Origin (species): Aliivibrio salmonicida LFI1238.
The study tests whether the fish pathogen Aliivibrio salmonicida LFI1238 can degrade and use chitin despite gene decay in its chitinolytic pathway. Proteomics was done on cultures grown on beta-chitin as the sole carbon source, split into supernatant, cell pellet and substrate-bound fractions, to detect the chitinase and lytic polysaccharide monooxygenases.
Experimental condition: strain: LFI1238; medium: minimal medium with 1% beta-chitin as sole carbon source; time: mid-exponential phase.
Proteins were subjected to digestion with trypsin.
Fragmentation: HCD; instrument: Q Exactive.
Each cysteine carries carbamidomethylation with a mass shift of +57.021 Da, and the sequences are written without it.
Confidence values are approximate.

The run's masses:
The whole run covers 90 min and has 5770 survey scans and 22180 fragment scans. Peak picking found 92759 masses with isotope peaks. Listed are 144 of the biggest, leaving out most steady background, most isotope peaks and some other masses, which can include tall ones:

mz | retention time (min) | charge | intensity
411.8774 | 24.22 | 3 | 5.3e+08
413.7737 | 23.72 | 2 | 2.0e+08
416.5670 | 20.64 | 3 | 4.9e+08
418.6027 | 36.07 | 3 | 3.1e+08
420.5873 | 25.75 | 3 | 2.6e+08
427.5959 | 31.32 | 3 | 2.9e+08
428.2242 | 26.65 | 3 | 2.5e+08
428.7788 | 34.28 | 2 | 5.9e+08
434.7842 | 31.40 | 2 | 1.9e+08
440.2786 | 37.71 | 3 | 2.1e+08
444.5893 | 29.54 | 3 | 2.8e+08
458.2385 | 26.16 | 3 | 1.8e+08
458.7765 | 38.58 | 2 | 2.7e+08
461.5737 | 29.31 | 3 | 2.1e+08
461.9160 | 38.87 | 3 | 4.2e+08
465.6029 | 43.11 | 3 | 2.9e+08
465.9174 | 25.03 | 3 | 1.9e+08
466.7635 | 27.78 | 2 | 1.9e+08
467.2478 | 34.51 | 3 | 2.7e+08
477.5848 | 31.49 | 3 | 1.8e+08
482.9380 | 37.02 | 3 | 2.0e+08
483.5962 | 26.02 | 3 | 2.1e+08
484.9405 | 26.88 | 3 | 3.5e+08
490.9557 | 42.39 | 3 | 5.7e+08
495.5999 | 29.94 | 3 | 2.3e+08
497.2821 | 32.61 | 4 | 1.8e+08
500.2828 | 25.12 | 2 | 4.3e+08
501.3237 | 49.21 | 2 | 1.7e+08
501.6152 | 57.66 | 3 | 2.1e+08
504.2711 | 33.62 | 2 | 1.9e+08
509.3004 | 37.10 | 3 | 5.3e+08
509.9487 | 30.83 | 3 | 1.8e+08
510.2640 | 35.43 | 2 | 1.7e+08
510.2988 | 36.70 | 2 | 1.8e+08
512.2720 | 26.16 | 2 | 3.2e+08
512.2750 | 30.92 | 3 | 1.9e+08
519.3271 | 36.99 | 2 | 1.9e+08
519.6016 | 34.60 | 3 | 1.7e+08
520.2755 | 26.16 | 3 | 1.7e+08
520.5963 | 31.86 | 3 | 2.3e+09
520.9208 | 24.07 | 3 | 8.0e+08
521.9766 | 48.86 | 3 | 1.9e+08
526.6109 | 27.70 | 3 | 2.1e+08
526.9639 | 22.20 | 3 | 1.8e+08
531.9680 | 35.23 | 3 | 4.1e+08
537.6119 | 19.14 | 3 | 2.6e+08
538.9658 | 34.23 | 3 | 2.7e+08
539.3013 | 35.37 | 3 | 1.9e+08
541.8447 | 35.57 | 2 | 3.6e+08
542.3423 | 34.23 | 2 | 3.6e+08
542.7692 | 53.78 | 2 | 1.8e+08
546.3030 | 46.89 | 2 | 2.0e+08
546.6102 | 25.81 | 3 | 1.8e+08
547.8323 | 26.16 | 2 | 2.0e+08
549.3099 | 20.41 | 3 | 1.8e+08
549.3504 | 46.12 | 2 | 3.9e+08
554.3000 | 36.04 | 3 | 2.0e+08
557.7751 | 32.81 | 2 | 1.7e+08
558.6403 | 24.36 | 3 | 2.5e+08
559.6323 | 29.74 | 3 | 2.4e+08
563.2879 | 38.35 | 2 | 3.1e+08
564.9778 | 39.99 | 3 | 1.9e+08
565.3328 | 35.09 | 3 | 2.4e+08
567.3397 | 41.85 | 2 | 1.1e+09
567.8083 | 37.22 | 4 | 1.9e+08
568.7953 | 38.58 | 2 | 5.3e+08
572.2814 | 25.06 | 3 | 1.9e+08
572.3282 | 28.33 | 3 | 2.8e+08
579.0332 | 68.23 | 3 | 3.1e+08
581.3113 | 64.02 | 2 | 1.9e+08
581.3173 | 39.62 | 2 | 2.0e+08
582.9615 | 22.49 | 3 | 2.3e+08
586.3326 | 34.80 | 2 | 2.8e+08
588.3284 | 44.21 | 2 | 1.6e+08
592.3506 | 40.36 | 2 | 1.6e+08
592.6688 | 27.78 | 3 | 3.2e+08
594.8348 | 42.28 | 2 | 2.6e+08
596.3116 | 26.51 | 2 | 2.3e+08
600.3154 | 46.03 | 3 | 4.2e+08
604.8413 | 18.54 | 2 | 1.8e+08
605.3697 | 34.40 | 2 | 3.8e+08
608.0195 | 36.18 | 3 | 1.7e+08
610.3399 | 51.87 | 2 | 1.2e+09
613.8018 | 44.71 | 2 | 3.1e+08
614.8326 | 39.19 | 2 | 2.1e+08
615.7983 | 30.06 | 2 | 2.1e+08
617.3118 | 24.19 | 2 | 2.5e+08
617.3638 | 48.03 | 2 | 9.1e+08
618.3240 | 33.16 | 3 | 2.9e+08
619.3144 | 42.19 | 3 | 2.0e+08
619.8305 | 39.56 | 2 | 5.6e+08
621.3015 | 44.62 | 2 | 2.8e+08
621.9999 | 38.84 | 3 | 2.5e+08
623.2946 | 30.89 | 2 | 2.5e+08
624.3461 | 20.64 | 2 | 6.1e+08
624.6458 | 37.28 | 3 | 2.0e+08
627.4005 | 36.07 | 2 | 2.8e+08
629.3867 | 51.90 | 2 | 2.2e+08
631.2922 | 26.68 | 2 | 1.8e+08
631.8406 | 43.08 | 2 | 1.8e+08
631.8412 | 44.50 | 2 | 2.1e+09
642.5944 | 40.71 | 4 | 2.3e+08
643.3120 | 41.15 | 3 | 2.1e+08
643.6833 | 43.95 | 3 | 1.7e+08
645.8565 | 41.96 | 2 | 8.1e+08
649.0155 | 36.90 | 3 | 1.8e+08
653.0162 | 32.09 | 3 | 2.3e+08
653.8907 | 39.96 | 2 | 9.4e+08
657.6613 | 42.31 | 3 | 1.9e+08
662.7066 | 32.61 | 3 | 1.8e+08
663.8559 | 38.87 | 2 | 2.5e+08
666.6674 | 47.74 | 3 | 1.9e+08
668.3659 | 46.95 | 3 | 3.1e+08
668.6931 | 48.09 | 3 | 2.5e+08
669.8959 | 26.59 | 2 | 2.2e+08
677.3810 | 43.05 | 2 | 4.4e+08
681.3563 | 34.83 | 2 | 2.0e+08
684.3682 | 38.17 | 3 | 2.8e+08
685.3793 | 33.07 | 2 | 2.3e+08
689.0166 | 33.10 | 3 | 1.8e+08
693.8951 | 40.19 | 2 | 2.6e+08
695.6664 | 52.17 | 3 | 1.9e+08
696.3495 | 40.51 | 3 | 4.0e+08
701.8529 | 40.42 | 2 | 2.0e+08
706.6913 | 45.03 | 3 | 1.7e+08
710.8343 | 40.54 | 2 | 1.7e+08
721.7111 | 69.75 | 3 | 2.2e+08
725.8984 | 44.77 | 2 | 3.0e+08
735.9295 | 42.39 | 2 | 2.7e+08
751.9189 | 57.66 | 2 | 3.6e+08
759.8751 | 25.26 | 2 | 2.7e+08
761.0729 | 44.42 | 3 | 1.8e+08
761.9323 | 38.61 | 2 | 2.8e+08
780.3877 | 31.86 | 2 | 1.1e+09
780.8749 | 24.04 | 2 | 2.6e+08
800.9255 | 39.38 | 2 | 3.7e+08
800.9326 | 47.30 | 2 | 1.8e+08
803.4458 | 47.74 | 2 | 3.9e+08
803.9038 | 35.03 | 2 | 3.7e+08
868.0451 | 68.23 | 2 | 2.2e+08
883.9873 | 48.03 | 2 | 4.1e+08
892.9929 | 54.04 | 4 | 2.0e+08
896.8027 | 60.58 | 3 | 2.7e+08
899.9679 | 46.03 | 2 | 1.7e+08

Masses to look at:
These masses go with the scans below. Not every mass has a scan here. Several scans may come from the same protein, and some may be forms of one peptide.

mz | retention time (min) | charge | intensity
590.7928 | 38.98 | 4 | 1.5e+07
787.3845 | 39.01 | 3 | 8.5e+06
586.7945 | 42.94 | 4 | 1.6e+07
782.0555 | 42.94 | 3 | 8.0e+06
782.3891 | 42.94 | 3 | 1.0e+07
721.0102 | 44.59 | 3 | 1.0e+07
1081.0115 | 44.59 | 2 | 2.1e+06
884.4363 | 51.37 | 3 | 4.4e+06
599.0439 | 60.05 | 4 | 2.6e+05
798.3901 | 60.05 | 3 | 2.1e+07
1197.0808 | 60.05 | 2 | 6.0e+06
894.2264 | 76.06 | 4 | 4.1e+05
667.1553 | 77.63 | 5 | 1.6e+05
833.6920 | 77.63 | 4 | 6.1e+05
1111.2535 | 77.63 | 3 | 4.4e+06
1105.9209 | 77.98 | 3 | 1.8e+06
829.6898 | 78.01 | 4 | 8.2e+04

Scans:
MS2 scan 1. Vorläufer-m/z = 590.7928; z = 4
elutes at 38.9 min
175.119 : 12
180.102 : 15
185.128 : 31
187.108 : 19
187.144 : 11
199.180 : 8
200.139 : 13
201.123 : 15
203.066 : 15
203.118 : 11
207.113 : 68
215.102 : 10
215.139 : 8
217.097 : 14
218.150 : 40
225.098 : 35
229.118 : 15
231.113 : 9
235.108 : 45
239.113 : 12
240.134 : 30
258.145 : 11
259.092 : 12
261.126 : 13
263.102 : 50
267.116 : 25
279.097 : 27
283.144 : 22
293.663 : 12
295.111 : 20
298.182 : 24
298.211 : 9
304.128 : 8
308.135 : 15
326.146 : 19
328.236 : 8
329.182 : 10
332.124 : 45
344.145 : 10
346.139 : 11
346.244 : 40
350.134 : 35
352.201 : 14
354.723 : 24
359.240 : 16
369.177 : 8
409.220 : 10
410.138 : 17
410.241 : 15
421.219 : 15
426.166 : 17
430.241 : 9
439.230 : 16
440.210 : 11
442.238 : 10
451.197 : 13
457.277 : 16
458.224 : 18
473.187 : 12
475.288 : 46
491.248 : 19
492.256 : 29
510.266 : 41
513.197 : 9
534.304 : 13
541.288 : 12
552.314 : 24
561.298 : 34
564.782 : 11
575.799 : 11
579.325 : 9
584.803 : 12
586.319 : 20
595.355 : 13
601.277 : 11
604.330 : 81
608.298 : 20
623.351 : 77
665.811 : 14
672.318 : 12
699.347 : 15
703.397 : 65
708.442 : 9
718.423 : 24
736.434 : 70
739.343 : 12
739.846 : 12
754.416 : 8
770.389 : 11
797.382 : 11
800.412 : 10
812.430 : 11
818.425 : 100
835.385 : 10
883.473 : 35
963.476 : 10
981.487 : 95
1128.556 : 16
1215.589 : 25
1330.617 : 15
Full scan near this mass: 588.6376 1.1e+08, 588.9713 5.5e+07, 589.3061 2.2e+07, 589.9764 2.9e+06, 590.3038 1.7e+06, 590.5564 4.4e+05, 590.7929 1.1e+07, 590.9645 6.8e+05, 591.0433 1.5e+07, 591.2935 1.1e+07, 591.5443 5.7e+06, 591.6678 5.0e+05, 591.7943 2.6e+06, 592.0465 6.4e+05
Interpretation: ALSHTLLM(ox)FDSFYDVEEKAK - high, 99%
Protein: Aconitate hydratase B (acnB, B6EL27)
What each peak is: y7 = 818.425; y8 = 981.487; y5 = 604.330; b6 = 623.351; b7 = 736.434; internal SF-CO = 207.113; y6 = 703.397; internal FD = 263.102; y4 = 475.288; internal SF = 235.108; internal FDS-H2O = 332.124; b5 = 510.266; y3 = 346.244; y2 = 218.150; internal SH = 225.098; b8 = 883.473; internal FDS = 350.134; b2 = 185.128; internal EK-H2O = 240.134; b5-H2O = 492.256; internal YD = 279.097; internal M(ox)F-CO = 267.116; y10 = 1215.589; b7-H2O = 718.423; y5-H2O = 586.319; internal M(ox)F = 295.111; y10++ = 608.298; internal DV-CO = 187.108; y8++ = 491.248; internal SHT = 326.146; internal EEKA = 458.224; internal M(ox)FD = 410.138; internal FYD = 426.166; y9 = 1128.556; internal LSHT = 439.230; y4-H2O = 457.277; internal SHT-H2O = 308.135; y11 = 1330.617; internal VE = 229.118; y2-NH3 = 201.123; internal DS = 203.066; internal SF-H2O = 217.097; y11++ = 665.811; y6++ = 352.201; y2-H2O = 200.139; a6 = 595.355; internal LM(ox) = 261.126; y12++ isotope = 739.846; internal HT = 239.113; y5-H2O++ = 293.663; internal DVEE = 473.187; internal EE = 259.092; y12++ = 739.343; y9++ = 564.782; internal EK = 258.145; internal TL-CO = 187.144; internal EKA = 329.182; internal DV = 215.102; b8++ = 442.238; internal DVE = 344.145; y8-H2O = 963.476; y7-H2O = 800.412; b4 = 409.220; a7 = 708.442; internal DSFY = 513.197; y3-H2O = 328.236; internal TL = 215.139

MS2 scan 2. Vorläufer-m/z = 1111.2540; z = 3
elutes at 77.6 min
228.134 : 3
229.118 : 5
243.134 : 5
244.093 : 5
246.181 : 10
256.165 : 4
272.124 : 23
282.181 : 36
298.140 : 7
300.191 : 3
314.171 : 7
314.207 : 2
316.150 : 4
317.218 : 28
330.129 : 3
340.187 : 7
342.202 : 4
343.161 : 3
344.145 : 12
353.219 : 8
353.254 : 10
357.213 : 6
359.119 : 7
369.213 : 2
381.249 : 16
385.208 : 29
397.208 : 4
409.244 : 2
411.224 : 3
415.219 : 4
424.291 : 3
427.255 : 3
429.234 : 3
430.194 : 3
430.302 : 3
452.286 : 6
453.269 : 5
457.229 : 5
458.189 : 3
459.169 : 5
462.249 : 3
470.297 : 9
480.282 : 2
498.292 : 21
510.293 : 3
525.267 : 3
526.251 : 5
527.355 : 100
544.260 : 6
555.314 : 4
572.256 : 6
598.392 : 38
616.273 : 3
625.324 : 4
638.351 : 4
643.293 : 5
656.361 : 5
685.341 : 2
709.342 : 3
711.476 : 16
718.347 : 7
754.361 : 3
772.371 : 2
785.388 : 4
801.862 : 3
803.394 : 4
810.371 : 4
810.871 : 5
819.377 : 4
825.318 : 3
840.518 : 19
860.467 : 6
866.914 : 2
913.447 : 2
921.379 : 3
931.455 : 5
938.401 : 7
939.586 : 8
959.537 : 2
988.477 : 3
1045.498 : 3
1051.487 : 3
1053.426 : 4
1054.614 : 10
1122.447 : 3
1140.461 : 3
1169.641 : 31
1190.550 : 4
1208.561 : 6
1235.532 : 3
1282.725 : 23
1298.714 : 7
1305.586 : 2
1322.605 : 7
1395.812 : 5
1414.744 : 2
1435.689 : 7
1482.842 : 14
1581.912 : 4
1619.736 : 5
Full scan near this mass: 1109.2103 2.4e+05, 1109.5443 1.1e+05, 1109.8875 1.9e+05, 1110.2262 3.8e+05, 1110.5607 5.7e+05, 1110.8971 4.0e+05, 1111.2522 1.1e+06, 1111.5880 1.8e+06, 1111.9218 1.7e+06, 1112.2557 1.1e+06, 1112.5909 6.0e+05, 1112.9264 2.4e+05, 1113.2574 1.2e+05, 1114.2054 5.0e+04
Interpretation: AAELLGTM(ox)QGGYNIDSLVSLLDDVELAPIAVK - high, 99%
Protein: Aconitate hydratase B (acnB, B6EL27)
What each peak is: y5 = 527.355; y6 = 598.392; internal LAP = 282.181; y11 = 1169.641; b4 = 385.208; y3 = 317.218; b3 = 272.124; y12 = 1282.725; b5 = 498.292; y8 = 840.518; internal PIAV = 381.249; y7 = 711.476; y14 = 1482.842; internal LDD = 344.145; y2 = 246.181; y10 = 1054.614; y9++ = 470.297; y9 = 939.586; internal APIA = 353.219; internal IDS-H2O = 298.140; b13 = 1322.605; b14 = 1435.689; internal AEL = 314.171; b12 = 1208.561; a4 = 357.213; y13 = 1395.812; b7 = 656.361; internal LLDD = 457.229; b9 = 931.455; internal EL = 243.134; internal ID = 229.118; internal DDVE = 459.169; b16-H2O = 1619.736; internal IDS = 316.150; b6 = 555.314; b7-H2O = 638.351; b8 = 803.394; internal DSLV = 415.219; b8-H2O = 785.388; y15 = 1581.912; internal LLD = 342.202; b12-H2O = 1190.550; internal AELL = 427.255; b10 = 988.477; internal IDSL = 429.234; internal NI = 228.134; internal DDV = 330.129; internal NIDS = 430.194; internal ELAP = 411.224; y3-NH3 = 300.191; b11 = 1045.498; internal NID = 343.161; y4 = 430.302; b9-H2O = 913.447; internal SLL = 314.207; b13-NH3 = 1305.586; b5-H2O = 480.282

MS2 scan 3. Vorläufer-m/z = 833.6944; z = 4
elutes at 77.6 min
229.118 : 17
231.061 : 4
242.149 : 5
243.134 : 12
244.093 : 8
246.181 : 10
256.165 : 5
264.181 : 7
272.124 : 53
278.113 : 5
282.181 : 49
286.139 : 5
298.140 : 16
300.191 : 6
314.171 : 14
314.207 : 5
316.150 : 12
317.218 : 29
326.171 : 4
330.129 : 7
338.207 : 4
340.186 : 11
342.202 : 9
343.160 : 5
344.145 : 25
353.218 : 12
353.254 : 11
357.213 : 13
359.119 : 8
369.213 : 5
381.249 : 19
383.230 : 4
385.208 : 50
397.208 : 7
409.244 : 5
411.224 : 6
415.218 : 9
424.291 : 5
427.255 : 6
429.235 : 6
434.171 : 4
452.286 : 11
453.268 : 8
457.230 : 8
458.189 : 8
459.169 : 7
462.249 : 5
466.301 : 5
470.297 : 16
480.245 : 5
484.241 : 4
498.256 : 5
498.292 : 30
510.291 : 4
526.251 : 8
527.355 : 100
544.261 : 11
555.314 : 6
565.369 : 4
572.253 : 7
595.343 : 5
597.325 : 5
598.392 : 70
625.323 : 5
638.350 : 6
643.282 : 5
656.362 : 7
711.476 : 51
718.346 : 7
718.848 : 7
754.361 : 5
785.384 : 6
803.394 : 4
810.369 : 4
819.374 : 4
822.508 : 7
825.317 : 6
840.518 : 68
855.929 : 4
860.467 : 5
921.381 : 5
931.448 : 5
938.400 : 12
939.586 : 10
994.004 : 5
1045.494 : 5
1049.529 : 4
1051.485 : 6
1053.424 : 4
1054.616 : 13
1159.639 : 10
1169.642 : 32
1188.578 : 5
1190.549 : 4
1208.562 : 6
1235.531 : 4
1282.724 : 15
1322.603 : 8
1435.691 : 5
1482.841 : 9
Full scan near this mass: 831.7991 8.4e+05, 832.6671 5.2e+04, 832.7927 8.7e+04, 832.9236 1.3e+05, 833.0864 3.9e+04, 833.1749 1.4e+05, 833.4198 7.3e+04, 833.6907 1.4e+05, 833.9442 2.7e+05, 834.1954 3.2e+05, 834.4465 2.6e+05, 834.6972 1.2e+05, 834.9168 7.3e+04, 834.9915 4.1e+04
The same neutral mass as scan 2, in a different charge state and at about the same time. Recurring here: that scan's y7, y8, y9, y9++, y10, y11, y12 and y14.
Interpretation: AAELLGTM(ox)QGGYNIDSLVSLLDDVELAPIAVK - fairly high, 90%
Protein: Aconitate hydratase B (acnB, B6EL27)
What each peak is: y5 = 527.355; y6 = 598.392; y8 = 840.518; b3 = 272.124; y7 = 711.476; b4 = 385.208; internal LAP = 282.181; y11 = 1169.642; b5 = 498.292; y3 = 317.218; internal LDD = 344.145; internal PIAV = 381.249; internal ID = 229.118; internal IDS-H2O = 298.140; y9++ = 470.297; y12 = 1282.724; internal AEL = 314.171; a4 = 357.213; y10 = 1054.616; internal APIA = 353.218; internal EL = 243.134; internal IDS = 316.150; y9 = 939.586; y2 = 246.181; internal DSLV = 415.218; internal LLD = 342.202; y14 = 1482.841; internal LLDD = 457.230; b13 = 1322.603; internal DDV = 330.129; internal DDVE = 459.169; b7 = 656.362; y8-H2O = 822.508; y5++ = 264.181; b12 = 1208.562; internal ELAP = 411.224; b7-H2O = 638.350; y3-NH3 = 300.191; internal IDSL = 429.235; b8-H2O = 785.384; internal AELL = 427.255; b6 = 555.314; b14 = 1435.691; internal NID = 343.160; internal YN = 278.113; internal SLL = 314.207; b11 = 1045.494; b9 = 931.448; internal GTM(ox)Q = 434.171; b8 = 803.394; b12-H2O = 1190.549; internal DD = 231.061

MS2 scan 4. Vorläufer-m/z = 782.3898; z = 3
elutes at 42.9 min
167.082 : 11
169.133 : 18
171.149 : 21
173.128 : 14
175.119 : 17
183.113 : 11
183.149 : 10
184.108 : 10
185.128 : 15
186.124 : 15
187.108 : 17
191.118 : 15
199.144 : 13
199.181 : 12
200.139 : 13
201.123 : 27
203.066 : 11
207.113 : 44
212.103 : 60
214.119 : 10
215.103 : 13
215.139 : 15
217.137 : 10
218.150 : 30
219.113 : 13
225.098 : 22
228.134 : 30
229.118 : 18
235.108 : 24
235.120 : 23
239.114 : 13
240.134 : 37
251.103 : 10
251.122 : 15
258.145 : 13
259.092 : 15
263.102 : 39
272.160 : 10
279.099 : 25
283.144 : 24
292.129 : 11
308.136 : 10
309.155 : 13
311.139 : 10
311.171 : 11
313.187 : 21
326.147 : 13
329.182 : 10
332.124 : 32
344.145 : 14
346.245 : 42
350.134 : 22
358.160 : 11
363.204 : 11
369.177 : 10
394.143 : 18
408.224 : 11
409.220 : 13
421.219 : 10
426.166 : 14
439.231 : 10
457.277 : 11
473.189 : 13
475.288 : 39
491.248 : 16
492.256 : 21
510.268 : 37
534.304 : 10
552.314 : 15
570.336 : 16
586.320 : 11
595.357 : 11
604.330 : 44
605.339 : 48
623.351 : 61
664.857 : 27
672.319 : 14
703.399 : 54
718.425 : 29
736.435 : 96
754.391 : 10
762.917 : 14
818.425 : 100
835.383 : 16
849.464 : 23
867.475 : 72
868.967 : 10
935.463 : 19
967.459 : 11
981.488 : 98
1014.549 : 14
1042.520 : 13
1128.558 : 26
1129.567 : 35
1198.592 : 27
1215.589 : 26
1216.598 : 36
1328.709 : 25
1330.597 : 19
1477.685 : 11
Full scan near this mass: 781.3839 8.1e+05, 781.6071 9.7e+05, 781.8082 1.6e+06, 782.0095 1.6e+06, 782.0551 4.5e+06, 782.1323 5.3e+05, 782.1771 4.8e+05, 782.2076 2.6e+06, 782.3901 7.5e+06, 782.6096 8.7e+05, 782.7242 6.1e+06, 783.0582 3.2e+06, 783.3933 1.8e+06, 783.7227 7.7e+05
Interpretation: ALSHTLLMFDSFYDVEEKAK with an M+1 precursor - high, 99%
Protein: Aconitate hydratase B (acnB, B6EL27)
What each peak is: y7 = 818.425; y8 = 981.488; b7 = 736.435; b8 = 867.475; b6 = 623.351; y6 = 703.399; b6-H2O = 605.339; y5 = 604.330; internal SF-CO = 207.113; y3 = 346.245; internal FD = 263.102; y4 = 475.288; internal EK-H2O = 240.134; b5 = 510.268; b11 = 1216.598; b10 = 1129.567; internal FDS-H2O = 332.124; y2 = 218.150; b7-H2O = 718.425; b11-H2O = 1198.592; y2-NH3 = 201.123; y10 = 1215.589; y9 = 1128.558; internal YD = 279.099; internal SF = 235.108; internal FY-CO = 283.144; b8-H2O = 849.464; internal SH = 225.098; internal FDS = 350.134; b5-H2O = 492.256; internal VE = 229.118; internal MFD = 394.143; internal DV-CO = 187.108; y8++ = 491.248; internal TL = 215.139; b2 = 185.128; internal EE = 259.092; b9 = 1014.549; internal FYD = 426.166; internal DVE = 344.145; internal HT = 239.114; internal EK = 258.145; y2-H2O = 200.139; internal SHT = 326.147; b4 = 409.220; internal DV = 215.103; internal DVEE = 473.189; y4-H2O = 457.277; internal DS = 203.066; y12 = 1477.685; y5-H2O = 586.320; internal EKA-H2O = 311.171; internal VEE = 358.160; a6 = 595.357; internal LSHT = 439.231; internal EKA = 329.182; internal SHT-H2O = 308.136; internal YD-CO = 251.103; internal FY = 311.139; b3 = 272.160

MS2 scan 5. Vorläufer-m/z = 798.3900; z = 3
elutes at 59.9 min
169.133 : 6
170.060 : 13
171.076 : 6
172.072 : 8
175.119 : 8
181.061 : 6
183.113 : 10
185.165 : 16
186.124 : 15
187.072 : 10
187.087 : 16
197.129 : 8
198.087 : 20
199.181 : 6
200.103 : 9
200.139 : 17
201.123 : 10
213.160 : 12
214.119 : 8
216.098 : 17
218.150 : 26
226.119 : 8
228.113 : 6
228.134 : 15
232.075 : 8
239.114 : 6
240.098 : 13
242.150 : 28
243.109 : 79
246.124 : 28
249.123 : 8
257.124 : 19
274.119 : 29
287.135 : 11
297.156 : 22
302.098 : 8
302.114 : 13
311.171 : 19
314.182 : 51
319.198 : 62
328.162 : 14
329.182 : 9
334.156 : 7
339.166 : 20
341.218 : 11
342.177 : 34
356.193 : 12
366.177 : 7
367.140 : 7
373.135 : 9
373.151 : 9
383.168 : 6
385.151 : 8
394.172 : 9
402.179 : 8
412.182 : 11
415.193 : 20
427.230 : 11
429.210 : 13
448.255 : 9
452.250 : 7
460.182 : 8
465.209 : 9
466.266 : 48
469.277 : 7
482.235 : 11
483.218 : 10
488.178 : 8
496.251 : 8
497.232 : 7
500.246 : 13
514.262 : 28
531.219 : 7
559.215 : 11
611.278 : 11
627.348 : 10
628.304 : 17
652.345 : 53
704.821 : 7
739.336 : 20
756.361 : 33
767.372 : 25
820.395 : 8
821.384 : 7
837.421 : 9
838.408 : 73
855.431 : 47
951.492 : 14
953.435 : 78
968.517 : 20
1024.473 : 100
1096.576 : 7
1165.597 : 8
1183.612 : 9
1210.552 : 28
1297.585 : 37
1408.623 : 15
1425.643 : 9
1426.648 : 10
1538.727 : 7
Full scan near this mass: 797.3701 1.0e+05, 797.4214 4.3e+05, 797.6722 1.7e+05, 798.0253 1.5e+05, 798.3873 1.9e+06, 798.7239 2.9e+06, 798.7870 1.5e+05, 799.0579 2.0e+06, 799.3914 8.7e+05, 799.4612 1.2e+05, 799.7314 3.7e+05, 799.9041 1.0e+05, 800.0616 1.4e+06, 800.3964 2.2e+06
Interpretation: AGNVSAQQVIQSWADADWFTAK - high, 99%
Protein: Aconitate hydratase B (acnB, B6EL27)
What each peak is: y9 = 1024.473; b3 = 243.109; y8 = 953.435; y7 = 838.408; y3 = 319.198; y5 = 652.345; a4 = 314.182; y4 = 466.266; b9 = 855.431; y11 = 1297.585; b4 = 342.177; b8 = 756.361; internal SW = 274.119; y10 = 1210.552; internal SW-CO = 246.124; internal IQ = 242.150; y2 = 218.150; y6 = 767.372; internal QS-H2O = 198.087; internal SAQQ = 415.193; b10 = 968.517; b8-NH3 = 739.336; internal IQS-H2O = 311.171; internal QQ = 257.124; b7 = 628.304; internal QS = 216.098; y2-H2O = 200.139; internal VI-CO = 185.165; internal QV = 228.134; internal NV-CO = 186.124; y12-NH3 = 1408.623; internal AQQ = 328.162; b10-NH3 = 951.492; b6 = 500.246; b5 = 429.210; internal DW = 302.114; internal VI = 213.160; internal QQV = 356.193; b7-NH3 = 611.278; internal AQQV = 427.230; b5-NH3 = 412.182; internal QVI = 341.218; internal SAQ = 287.135; b6-H2O = 482.235; internal AD = 187.072; y2-NH3 = 201.123; b6-NH3 = 483.218; y12 isotope = 1426.648; internal AQ = 200.103; internal WAD = 373.151; b12 = 1183.612; internal ADAD = 373.135; b9-H2O = 837.421; internal IQS = 329.182; y12 = 1425.643; y4-H2O = 448.255; b12-H2O = 1165.597; internal GN = 172.072; internal DADW = 488.178; internal SWAD = 460.182; y7-H2O = 820.395; internal NV = 214.119; internal FT = 249.123; internal QSW = 402.179; internal DAD = 302.098; y13 = 1538.727; internal QQVI = 469.277; b11 = 1096.576; y7-NH3 = 821.384; internal WF = 334.156

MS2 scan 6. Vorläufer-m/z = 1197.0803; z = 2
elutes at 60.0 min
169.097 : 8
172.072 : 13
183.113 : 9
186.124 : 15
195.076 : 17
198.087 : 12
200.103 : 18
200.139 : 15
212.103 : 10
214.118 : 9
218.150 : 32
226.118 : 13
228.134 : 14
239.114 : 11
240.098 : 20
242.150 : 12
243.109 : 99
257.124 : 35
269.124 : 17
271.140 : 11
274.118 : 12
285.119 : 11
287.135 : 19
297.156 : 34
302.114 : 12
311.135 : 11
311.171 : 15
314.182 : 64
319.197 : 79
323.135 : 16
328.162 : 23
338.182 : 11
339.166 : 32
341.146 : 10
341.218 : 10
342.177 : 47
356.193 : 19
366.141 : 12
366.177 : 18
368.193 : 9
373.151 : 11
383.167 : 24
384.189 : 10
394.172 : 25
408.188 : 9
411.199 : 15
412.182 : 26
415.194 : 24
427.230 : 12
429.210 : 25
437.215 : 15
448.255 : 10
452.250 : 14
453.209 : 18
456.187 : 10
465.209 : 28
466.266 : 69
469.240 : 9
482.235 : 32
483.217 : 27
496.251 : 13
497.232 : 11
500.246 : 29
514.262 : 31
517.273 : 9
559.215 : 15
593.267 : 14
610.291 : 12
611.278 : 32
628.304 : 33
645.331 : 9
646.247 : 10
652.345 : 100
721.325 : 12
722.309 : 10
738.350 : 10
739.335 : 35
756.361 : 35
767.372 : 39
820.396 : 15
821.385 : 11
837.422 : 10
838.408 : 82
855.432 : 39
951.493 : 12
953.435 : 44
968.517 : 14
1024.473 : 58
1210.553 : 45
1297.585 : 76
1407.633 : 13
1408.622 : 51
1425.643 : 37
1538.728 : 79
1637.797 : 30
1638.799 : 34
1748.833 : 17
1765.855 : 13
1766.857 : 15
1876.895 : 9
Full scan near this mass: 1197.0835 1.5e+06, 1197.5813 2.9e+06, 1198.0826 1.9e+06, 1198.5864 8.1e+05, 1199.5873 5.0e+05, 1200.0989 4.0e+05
Same neutral mass as scan 5, at another charge and at about the same time. The peaks in common include scan 5's y6, y7, y8, y9, y10, y11, y12 and y13.
Interpretation: AGNVSAQQVIQSWADADWFTAK - high, 99%
Protein: Aconitate hydratase B (acnB, B6EL27)
What each peak is: y5 = 652.345; b3 = 243.109; y7 = 838.408; y3 = 319.197; y13 = 1538.728; y11 = 1297.585; y4 = 466.266; a4 = 314.182; y9 = 1024.473; y12-NH3 = 1408.622; b4 = 342.177; y10 = 1210.553; y8 = 953.435; y6 = 767.372; b9 = 855.432; y12 = 1425.643; b8 = 756.361; internal QQ = 257.124; b8-NH3 = 739.335; y14 isotope = 1638.799; b7 = 628.304; b7-NH3 = 611.278; b6-H2O = 482.235; y2 = 218.150; y14 = 1637.797; b6 = 500.246; b6-NH3 = 483.217; b5-NH3 = 412.182; b5 = 429.210; internal SAQQ = 415.194; internal AQQ = 328.162; internal SAQ = 287.135; internal QQV = 356.193; internal AQ = 200.103; internal SAQ-H2O = 269.124; y15-NH3 = 1748.833; y2-H2O = 200.139; y15 isotope = 1766.857; b5-H2O = 411.199; y7-H2O = 820.396; internal NV-CO = 186.124; internal QV = 228.134; b10 = 968.517; internal GN = 172.072; y12-H2O = 1407.633; y15 = 1765.855; internal DW = 302.114; internal AQQV = 427.230; internal IQ = 242.150; b10-NH3 = 951.493; b7-H2O = 610.291; internal SW = 274.118; internal GNV = 271.140; internal WAD = 373.151; y7-NH3 = 821.385; y4-H2O = 448.255; internal QVI = 341.218; b9-H2O = 837.422; b8-H2O = 738.350; y16-NH3 = 1876.895; internal NV = 214.118

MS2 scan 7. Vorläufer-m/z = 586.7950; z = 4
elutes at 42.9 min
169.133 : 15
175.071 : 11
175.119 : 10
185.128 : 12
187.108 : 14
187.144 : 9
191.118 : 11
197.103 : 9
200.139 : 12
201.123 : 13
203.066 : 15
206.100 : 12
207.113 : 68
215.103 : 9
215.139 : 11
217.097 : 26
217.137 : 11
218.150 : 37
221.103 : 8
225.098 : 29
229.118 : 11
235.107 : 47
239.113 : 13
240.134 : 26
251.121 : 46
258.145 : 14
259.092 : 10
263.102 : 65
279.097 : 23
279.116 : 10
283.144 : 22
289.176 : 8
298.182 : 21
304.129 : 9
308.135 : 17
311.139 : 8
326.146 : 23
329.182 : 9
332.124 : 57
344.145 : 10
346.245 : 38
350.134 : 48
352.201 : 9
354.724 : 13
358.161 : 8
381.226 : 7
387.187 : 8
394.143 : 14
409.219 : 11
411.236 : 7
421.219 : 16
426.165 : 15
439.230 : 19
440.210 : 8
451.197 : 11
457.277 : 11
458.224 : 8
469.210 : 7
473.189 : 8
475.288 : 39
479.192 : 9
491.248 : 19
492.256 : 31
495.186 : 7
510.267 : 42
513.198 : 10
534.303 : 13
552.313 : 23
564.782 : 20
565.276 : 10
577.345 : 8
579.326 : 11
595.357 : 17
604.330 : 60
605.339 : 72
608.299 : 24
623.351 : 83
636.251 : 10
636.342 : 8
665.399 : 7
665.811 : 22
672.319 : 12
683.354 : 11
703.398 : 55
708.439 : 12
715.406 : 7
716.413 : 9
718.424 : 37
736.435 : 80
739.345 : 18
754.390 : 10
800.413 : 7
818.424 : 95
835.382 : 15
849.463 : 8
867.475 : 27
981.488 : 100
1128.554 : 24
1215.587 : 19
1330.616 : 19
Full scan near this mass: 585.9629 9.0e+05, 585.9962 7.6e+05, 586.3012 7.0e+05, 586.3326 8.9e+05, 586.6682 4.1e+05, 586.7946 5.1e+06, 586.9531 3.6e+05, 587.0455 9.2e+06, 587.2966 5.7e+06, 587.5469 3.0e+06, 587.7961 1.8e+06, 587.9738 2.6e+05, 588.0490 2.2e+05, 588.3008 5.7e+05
Compared with scan 1, the neutral mass is about 15.99 Da lighter. Recurring here: that scan's y8++, y9, y9++, y10, y10++, y11, y11++ and y12++. Shifted by that mass: that scan's b8 to 867.475.
Interpretation: ALSHTLLMFDSFYDVEEKAK - high, 99%
Protein: Aconitate hydratase B (acnB, B6EL27)
What each peak is: y8 = 981.488; y7 = 818.424; b6 = 623.351; b7 = 736.435; b6-H2O = 605.339; internal SF-CO = 207.113; internal FD = 263.102; y5 = 604.330; internal FDS-H2O = 332.124; y6 = 703.398; internal FDS = 350.134; internal SF = 235.107; internal MF-CO = 251.121; b5 = 510.267; y4 = 475.288; y3 = 346.245; b7-H2O = 718.424; y2 = 218.150; b5-H2O = 492.256; internal SH = 225.098; b8 = 867.475; internal EK-H2O = 240.134; internal SF-H2O = 217.097; y10++ = 608.299; y9 = 1128.554; internal YD = 279.097; internal SHT = 326.146; internal FY-CO = 283.144; y11++ = 665.811; y9++ = 564.782; y8++ = 491.248; y10 = 1215.587; y11 = 1330.616; internal LSHT = 439.230; y12++ = 739.345; internal SHT-H2O = 308.135; a6 = 595.357; internal FYD = 426.165; internal DS = 203.066; internal MFD = 394.143; internal EK = 258.145; internal DV-CO = 187.108; internal HT = 239.113; y2-NH3 = 201.123; b2 = 185.128; a7 = 708.439; y2-H2O = 200.139; internal TL = 215.139; b4 = 409.219; internal VE = 229.118; y4-H2O = 457.277; internal DS-CO = 175.071; internal EE = 259.092; internal DVE = 344.145; internal DSFY = 513.198; internal MF = 279.116; internal DV = 215.103; internal TL-CO = 187.144; internal SH-CO = 197.103; y6++ = 352.201; internal EKA = 329.182; internal VEE = 358.161; internal DVEE = 473.189; b8-H2O = 849.463; internal EEK = 387.187; internal FY = 311.139; internal HT-H2O = 221.103; internal EEKA = 458.224; y7-H2O = 800.413; a4 = 381.226

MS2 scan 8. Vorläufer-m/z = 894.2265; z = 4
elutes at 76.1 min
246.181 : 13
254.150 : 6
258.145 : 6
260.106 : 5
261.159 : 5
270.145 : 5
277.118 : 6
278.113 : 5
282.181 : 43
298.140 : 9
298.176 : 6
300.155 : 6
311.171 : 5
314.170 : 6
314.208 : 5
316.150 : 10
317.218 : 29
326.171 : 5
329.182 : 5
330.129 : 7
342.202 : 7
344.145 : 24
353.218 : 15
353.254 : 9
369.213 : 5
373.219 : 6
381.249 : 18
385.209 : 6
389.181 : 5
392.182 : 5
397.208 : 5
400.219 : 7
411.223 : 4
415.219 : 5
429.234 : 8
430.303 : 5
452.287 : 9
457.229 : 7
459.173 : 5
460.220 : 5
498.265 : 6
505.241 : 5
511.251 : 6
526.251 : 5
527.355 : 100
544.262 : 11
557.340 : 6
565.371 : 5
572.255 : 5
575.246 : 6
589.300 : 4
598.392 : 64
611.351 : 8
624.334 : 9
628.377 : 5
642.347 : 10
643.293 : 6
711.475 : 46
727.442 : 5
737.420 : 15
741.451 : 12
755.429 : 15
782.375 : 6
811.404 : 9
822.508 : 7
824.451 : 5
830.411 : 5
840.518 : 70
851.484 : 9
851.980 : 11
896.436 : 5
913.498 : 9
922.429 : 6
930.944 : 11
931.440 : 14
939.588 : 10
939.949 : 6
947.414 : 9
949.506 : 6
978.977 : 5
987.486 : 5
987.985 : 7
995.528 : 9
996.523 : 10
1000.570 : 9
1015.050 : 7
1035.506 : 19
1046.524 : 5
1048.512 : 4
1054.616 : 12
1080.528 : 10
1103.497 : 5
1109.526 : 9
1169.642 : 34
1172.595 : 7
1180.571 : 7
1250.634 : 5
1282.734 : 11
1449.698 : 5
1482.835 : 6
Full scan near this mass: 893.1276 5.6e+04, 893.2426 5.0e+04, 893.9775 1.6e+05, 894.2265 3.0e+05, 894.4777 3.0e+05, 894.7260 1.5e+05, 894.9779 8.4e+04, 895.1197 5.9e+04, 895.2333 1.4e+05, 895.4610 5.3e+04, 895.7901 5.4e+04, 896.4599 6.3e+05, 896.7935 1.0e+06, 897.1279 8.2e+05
Interpretation: EKAAELLGTMQGGYNIDSLVSLLDDVELAPIAVK with an M+1 precursor - high, 99%
Protein: Aconitate hydratase B (acnB, B6EL27)
What each peak is: y5 = 527.355; y8 = 840.518; y6 = 598.392; y7 = 711.475; internal LAP = 282.181; y11 = 1169.642; y3 = 317.218; internal LDD = 344.145; internal PIAV = 381.249; b7-H2O = 737.420; internal APIA = 353.218; b7 = 755.429; b18-NH3++ = 931.440; y2 = 246.181; y10 = 1054.616; b18-H2O++ = 930.944; y12 = 1282.734; y9 = 939.588; internal IDS = 316.150; b21-H2O++ = 1080.528; b6 = 642.347; b9 = 913.498; b6-H2O = 624.334; internal IDS-H2O = 298.140; internal IDSL = 429.234; y8-H2O = 822.508; b11 = 1172.595; internal LLD = 342.202; b19-NH3++ = 987.985; b4 = 400.219; internal LLDD = 457.229; internal DDV = 330.129; internal AEL = 314.170; b18++ = 939.949; b5-H2O = 511.251; b2 = 258.145; internal AAEL = 385.209; b15++ = 782.375; y14 = 1482.835; b19-H2O++ = 987.486; internal SLL = 314.208; internal YN = 278.113; b14 = 1449.698; b7-H2O++ = 369.213; internal DDVE = 459.173; b17++ = 896.436; internal DSLV = 415.219; internal MQ = 260.106; b3 = 329.182; b16-NH3++ = 830.411; b3-H2O = 311.171; y4 = 430.303; internal ELAP = 411.223

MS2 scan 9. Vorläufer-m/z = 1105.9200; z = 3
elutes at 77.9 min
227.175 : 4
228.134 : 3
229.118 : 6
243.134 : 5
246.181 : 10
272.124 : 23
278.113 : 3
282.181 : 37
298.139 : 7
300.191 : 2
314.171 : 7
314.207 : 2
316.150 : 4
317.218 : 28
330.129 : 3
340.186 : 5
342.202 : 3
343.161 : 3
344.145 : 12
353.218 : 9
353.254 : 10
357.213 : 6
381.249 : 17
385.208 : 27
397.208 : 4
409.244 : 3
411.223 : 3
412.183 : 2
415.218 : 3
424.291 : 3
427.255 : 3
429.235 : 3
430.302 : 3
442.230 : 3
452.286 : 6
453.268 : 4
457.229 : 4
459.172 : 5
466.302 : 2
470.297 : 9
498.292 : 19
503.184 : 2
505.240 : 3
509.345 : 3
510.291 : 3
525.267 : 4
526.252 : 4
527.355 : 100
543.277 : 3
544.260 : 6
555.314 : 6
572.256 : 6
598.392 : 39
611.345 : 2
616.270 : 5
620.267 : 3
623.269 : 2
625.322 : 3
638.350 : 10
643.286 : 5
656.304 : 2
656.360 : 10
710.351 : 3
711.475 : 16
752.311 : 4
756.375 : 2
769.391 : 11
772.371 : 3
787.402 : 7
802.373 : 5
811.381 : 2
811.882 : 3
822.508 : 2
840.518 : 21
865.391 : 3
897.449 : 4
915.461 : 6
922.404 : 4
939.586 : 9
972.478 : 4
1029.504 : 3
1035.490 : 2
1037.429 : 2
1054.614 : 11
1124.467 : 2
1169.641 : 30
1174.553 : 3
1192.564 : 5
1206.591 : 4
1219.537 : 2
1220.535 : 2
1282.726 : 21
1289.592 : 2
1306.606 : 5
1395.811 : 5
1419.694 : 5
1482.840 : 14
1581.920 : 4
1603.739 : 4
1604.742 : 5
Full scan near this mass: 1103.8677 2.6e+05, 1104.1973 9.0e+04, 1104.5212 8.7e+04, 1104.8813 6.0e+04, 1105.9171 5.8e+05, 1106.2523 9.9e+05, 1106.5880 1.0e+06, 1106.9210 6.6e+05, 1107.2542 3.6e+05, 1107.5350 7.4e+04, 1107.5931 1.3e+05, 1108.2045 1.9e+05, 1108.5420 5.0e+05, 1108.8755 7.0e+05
Compared with scan 2, this peptide measures about 16.00 Da lighter. Shared peaks include that scan's y9, y9++, y10, y11, y12, y13, y14 and y15. Moved by the same mass: that scan's b8 to 787.402, b9 to 915.461, b10 to 972.478, b11 to 1029.504, b12 to 1192.564.
Interpretation: AAELLGTMQGGYNIDSLVSLLDDVELAPIAVK - high, 99%
Protein: Aconitate hydratase B (acnB, B6EL27)
What each peak is: y5 = 527.355; y6 = 598.392; internal LAP = 282.181; y11 = 1169.641; y3 = 317.218; b4 = 385.208; b3 = 272.124; y12 = 1282.726; y8 = 840.518; b5 = 498.292; internal PIAV = 381.249; y7 = 711.475; y14 = 1482.840; internal LDD = 344.145; y10 = 1054.614; b8-H2O = 769.391; y2 = 246.181; b7-H2O = 638.350; b7 = 656.360; y9++ = 470.297; internal APIA = 353.218; y9 = 939.586; internal AEL = 314.171; internal IDS-H2O = 298.139; b8 = 787.402; b9 = 915.461; a4 = 357.213; internal ID = 229.118; b6 = 555.314; internal EL = 243.134; b14 = 1419.694; b16-H2O isotope = 1604.742; b13 = 1306.606; b12 = 1192.564; y13 = 1395.811; internal DDVE = 459.172; b16-H2O = 1603.739; b9-H2O = 897.449; internal IDS = 316.150; b10 = 972.478; y15 = 1581.920; internal LLDD = 457.229; internal LL = 227.175; internal DDV = 330.129; internal LLD = 342.202; internal DSLV = 415.218; internal AELL = 427.255; b12-H2O = 1174.553; internal YN = 278.113; internal NI = 228.134; b11 = 1029.504; internal IDSL = 429.235; y4 = 430.302; internal ELAP = 411.223; internal NID = 343.161; y3-NH3 = 300.191; b13-NH3 = 1289.592; internal SLL = 314.207; y8-H2O = 822.508

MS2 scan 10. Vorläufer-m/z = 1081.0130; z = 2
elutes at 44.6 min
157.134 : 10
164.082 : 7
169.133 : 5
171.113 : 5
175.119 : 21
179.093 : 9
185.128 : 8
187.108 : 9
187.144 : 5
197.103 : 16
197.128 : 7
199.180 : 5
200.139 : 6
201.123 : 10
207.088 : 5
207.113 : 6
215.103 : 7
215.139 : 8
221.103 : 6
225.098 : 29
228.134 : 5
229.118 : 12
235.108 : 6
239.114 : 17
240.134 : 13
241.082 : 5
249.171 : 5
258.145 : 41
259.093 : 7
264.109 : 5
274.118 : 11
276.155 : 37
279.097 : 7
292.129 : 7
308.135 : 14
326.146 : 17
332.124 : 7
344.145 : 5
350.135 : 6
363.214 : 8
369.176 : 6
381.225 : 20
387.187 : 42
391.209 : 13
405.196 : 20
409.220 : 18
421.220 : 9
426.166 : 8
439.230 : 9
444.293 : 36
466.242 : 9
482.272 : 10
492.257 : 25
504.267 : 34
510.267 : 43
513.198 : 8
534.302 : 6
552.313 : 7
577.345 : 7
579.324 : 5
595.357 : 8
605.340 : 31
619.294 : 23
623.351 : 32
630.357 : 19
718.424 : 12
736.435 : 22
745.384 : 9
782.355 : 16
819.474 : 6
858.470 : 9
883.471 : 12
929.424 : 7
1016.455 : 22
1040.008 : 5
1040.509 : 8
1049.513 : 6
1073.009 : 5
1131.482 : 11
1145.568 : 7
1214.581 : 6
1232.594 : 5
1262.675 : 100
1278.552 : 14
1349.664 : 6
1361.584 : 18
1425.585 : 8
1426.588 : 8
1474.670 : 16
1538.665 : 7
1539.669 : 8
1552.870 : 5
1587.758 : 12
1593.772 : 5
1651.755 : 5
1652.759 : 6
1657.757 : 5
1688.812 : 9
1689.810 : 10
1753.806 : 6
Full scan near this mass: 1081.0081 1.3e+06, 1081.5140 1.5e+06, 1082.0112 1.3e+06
Relative to scan 1, the neutral mass is about 199.13 Da lighter. Shared peaks include scan 1's b2, b4, b5, b6, b7 and b8. Shifted by that mass: that scan's y4 to 276.155 (y2 here), y5 to 405.196 (y3 here), y6 to 504.267 (y4 here), y7 to 619.294 (y5 here), y8 to 782.355 (y6 here).
Interpretation: ALSHTLLM(ox)FDSFYDVEEK - high, 99%
Protein: Aconitate hydratase B (acnB, B6EL27)
What each peak is: b5 = 510.267; y3-H2O = 387.187; y2-H2O = 258.145; y2 = 276.155; y4 = 504.267; b6 = 623.351; b6-H2O = 605.340; internal SH = 225.098; b5-H2O = 492.257; y5 = 619.294; b7 = 736.435; y8 = 1016.455; y3 = 405.196; a4 = 381.225; b4 = 409.220; y11-CH4SO = 1361.584; internal HT = 239.114; internal SHT = 326.146; internal SH-CO = 197.103; y12-CH4SO = 1474.670; y6 = 782.355; y10 = 1278.552; internal SHT-H2O = 308.135; b4-H2O = 391.209; b8 = 883.471; internal VE = 229.118; b7-H2O = 718.424; y13-CH4SO = 1587.758; y9 = 1131.482; a2 = 157.134; a5 = 482.272; y14-CH4SO isotope = 1689.810; internal LS = 201.123; internal DV-CO = 187.108; internal LSHT = 439.230; y14-CH4SO = 1688.812; internal TL = 215.139; internal FYD = 426.166; a6 = 595.357; b2 = 185.128; internal DSFY = 513.198; y12 isotope = 1539.669; y11 isotope = 1426.588; y11 = 1425.585; internal FDS-H2O = 332.124; internal DV = 215.103; internal YD = 279.097; y12 = 1538.665; y7 = 929.424; internal EE = 259.093; b10 = 1145.568; internal TL-H2O = 197.128; internal FDS = 350.135; internal SF-CO = 207.113; internal SF = 235.108; b11-H2O = 1214.581; y13 isotope = 1652.759; internal HT-H2O = 221.103; b8-CH4SO = 819.474; y13 = 1651.755; internal SH-H2O = 207.088; b14 = 1657.757; internal DVE = 344.145; internal TL-CO = 187.144; b11 = 1232.594; internal EE-H2O = 241.082

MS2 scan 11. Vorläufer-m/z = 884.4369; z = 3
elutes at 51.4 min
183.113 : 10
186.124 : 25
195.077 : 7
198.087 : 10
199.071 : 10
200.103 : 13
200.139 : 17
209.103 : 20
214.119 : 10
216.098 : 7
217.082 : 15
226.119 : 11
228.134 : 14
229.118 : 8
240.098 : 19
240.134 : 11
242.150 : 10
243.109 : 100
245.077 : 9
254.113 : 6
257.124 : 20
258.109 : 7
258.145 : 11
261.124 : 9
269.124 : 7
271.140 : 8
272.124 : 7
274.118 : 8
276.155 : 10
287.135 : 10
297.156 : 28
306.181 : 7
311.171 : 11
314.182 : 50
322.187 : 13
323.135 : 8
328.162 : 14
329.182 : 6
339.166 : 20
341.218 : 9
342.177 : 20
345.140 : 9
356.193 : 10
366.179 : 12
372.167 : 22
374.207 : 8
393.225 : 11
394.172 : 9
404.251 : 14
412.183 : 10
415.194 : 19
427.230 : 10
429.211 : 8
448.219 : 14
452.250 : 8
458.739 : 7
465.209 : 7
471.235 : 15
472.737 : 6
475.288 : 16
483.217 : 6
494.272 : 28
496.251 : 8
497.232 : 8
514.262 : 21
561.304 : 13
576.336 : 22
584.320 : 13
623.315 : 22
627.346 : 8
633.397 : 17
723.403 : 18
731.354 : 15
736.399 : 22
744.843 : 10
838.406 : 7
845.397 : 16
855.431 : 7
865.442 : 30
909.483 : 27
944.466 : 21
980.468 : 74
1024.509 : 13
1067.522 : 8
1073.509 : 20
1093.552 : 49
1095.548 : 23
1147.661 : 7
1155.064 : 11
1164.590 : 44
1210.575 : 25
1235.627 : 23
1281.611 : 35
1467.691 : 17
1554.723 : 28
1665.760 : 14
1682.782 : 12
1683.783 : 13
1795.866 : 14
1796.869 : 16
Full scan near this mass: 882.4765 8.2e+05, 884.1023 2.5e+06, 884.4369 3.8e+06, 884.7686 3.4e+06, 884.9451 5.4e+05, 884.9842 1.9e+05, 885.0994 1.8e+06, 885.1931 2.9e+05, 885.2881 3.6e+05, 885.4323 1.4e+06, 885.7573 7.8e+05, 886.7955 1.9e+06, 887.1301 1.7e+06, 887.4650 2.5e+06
Interpretation: AGNVSAQQVIQSWADADWFTAKEK with an M+1 precursor - high, 99%
Protein: Aconitate hydratase B (acnB, B6EL27)
What each peak is: b3 = 243.109; a4 = 314.182; y11 = 1281.611; y13 = 1554.723; y7 = 909.483; y10 = 1210.575; y9 = 1095.548; y5 = 576.336; b4 = 342.177; internal SAQQ = 415.194; y6 = 723.403; y12 = 1467.691; y15 isotope = 1796.869; y4 = 475.288; y3 = 404.251; y14-NH3 = 1665.760; internal AQQ = 328.162; y15 = 1795.866; y14 isotope = 1683.783; y8 = 1024.509; y14 = 1682.782; y2-H2O = 258.145; y20++ = 1155.064; internal IQS-H2O = 311.171; internal QQV = 356.193; internal SAQ = 287.135; y2 = 276.155; b5-NH3 = 412.183; internal AQQV = 427.230; internal QVI = 341.218; internal GNV = 271.140; y18-NH3++ = 1067.522; b5 = 429.211; internal ADA = 258.109; b9-NH3 = 838.406; internal SAQ-H2O = 269.124; b9 = 855.431; internal IQS = 329.182; b6-NH3 = 483.217

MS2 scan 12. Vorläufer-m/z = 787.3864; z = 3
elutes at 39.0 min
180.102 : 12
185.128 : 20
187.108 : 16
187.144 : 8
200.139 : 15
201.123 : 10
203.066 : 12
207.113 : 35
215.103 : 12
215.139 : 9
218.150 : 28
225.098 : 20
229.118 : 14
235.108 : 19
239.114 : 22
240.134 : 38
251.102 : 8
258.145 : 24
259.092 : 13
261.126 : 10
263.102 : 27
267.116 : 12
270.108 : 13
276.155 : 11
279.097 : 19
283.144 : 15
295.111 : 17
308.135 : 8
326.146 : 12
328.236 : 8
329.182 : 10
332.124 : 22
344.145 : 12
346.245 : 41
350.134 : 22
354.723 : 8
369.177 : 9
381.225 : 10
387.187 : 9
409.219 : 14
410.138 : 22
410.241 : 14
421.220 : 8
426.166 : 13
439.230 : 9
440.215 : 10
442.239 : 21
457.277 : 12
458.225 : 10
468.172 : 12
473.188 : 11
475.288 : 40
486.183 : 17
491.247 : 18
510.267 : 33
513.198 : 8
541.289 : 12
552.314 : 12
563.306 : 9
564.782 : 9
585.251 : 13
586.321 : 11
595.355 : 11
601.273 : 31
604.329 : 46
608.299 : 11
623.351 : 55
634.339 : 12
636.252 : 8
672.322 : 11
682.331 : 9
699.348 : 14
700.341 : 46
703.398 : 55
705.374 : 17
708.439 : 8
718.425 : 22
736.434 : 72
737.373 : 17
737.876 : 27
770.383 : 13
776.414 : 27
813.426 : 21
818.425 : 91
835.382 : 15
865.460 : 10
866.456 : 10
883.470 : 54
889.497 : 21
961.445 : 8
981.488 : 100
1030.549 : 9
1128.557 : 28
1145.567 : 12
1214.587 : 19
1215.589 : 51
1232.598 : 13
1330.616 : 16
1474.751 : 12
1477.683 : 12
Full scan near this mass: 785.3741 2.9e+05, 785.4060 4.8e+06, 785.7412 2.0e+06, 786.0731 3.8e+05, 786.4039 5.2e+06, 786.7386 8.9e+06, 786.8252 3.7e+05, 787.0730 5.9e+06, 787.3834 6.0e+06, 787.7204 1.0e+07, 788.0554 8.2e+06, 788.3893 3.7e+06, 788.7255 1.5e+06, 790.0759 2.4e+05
The same neutral mass as scan 1, at another charge and at about the same time. The peaks in common include that scan's y7, y8, y8++, y9, y9++, y10, y10++ and y11.
Interpretation: ALSHTLLM(ox)FDSFYDVEEKAK - high, 99%
Protein: Aconitate hydratase B (acnB, B6EL27)
What each peak is: y8 = 981.488; y7 = 818.425; b7 = 736.434; b6 = 623.351; y6 = 703.398; b8 = 883.470; y10 = 1215.589; y5 = 604.329; y3 = 346.245; y4 = 475.288; internal EK-H2O = 240.134; internal SF-CO = 207.113; b5 = 510.267; y9 = 1128.557; y2 = 218.150; internal FD = 263.102; internal EK = 258.145; b7-H2O = 718.425; internal FDS-H2O = 332.124; internal HT = 239.114; internal M(ox)FD = 410.138; internal FDS = 350.134; b8++ = 442.239; internal SH = 225.098; b2 = 185.128; internal YD = 279.097; internal SF = 235.108; b11-H2O = 1214.587; y8++ = 491.247; internal M(ox)F = 295.111; y11 = 1330.616; internal DV-CO = 187.108; y2-H2O = 200.139; internal VE = 229.118; b4 = 409.219; b11 = 1232.598; internal FYD = 426.166; internal EE = 259.092; internal SHT = 326.146; b10 = 1145.567; internal DVE = 344.145; y4-H2O = 457.277; internal DV = 215.103; y12 = 1477.683; internal M(ox)F-CO = 267.116; internal DS = 203.066; a6 = 595.355; y10++ = 608.299; y5-H2O = 586.321; internal DVEE = 473.188; b8-H2O isotope = 866.456; y2-NH3 = 201.123; internal LM(ox) = 261.126; internal EKA = 329.182; b8-H2O = 865.460; internal EEKA = 458.225; a4 = 381.225; internal EEK-H2O = 369.177; internal EEK = 387.187; internal TL = 215.139; internal LSHT = 439.230; y9++ = 564.782; a7 = 708.439; y3-H2O = 328.236; internal SHT-H2O = 308.135; internal DSFY = 513.198; internal TL-CO = 187.144; internal YD-CO = 251.102

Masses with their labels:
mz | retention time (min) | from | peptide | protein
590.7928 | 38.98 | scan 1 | ALSHTLLM(ox)FDSFYDVEEKAK | acnB
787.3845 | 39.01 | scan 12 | ALSHTLLM(ox)FDSFYDVEEKAK | acnB
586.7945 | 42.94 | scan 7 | ALSHTLLMFDSFYDVEEKAK | acnB
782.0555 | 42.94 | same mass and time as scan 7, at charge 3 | ALSHTLLMFDSFYDVEEKAK | acnB
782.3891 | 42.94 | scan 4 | ALSHTLLMFDSFYDVEEKAK with an M+1 precursor | acnB
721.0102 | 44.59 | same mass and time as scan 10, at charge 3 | ALSHTLLM(ox)FDSFYDVEEK | acnB
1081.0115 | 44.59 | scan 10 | ALSHTLLM(ox)FDSFYDVEEK | acnB
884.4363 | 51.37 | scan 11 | AGNVSAQQVIQSWADADWFTAKEK with an M+1 precursor | acnB
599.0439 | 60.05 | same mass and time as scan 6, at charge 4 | AGNVSAQQVIQSWADADWFTAK | acnB
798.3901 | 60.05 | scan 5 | AGNVSAQQVIQSWADADWFTAK | acnB
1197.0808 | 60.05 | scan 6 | AGNVSAQQVIQSWADADWFTAK | acnB
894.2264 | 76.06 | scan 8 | EKAAELLGTMQGGYNIDSLVSLLDDVELAPIAVK with an M+1 precursor | acnB
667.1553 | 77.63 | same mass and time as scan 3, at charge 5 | AAELLGTM(ox)QGGYNIDSLVSLLDDVELAPIAVK | acnB
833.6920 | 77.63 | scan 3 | AAELLGTM(ox)QGGYNIDSLVSLLDDVELAPIAVK | acnB
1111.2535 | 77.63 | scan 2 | AAELLGTM(ox)QGGYNIDSLVSLLDDVELAPIAVK | acnB
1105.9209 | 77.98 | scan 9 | AAELLGTMQGGYNIDSLVSLLDDVELAPIAVK | acnB
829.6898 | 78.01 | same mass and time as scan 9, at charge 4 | AAELLGTMQGGYNIDSLVSLLDDVELAPIAVK | acnB

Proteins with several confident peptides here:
- Scans 1, 2, 3, 4, 5, 6, 7, 8, 9, 10, 11 and 12: 6 peptides of Aconitate hydratase B (acnB, B6EL27). These scans cover residues 84-161 of its 862 residues.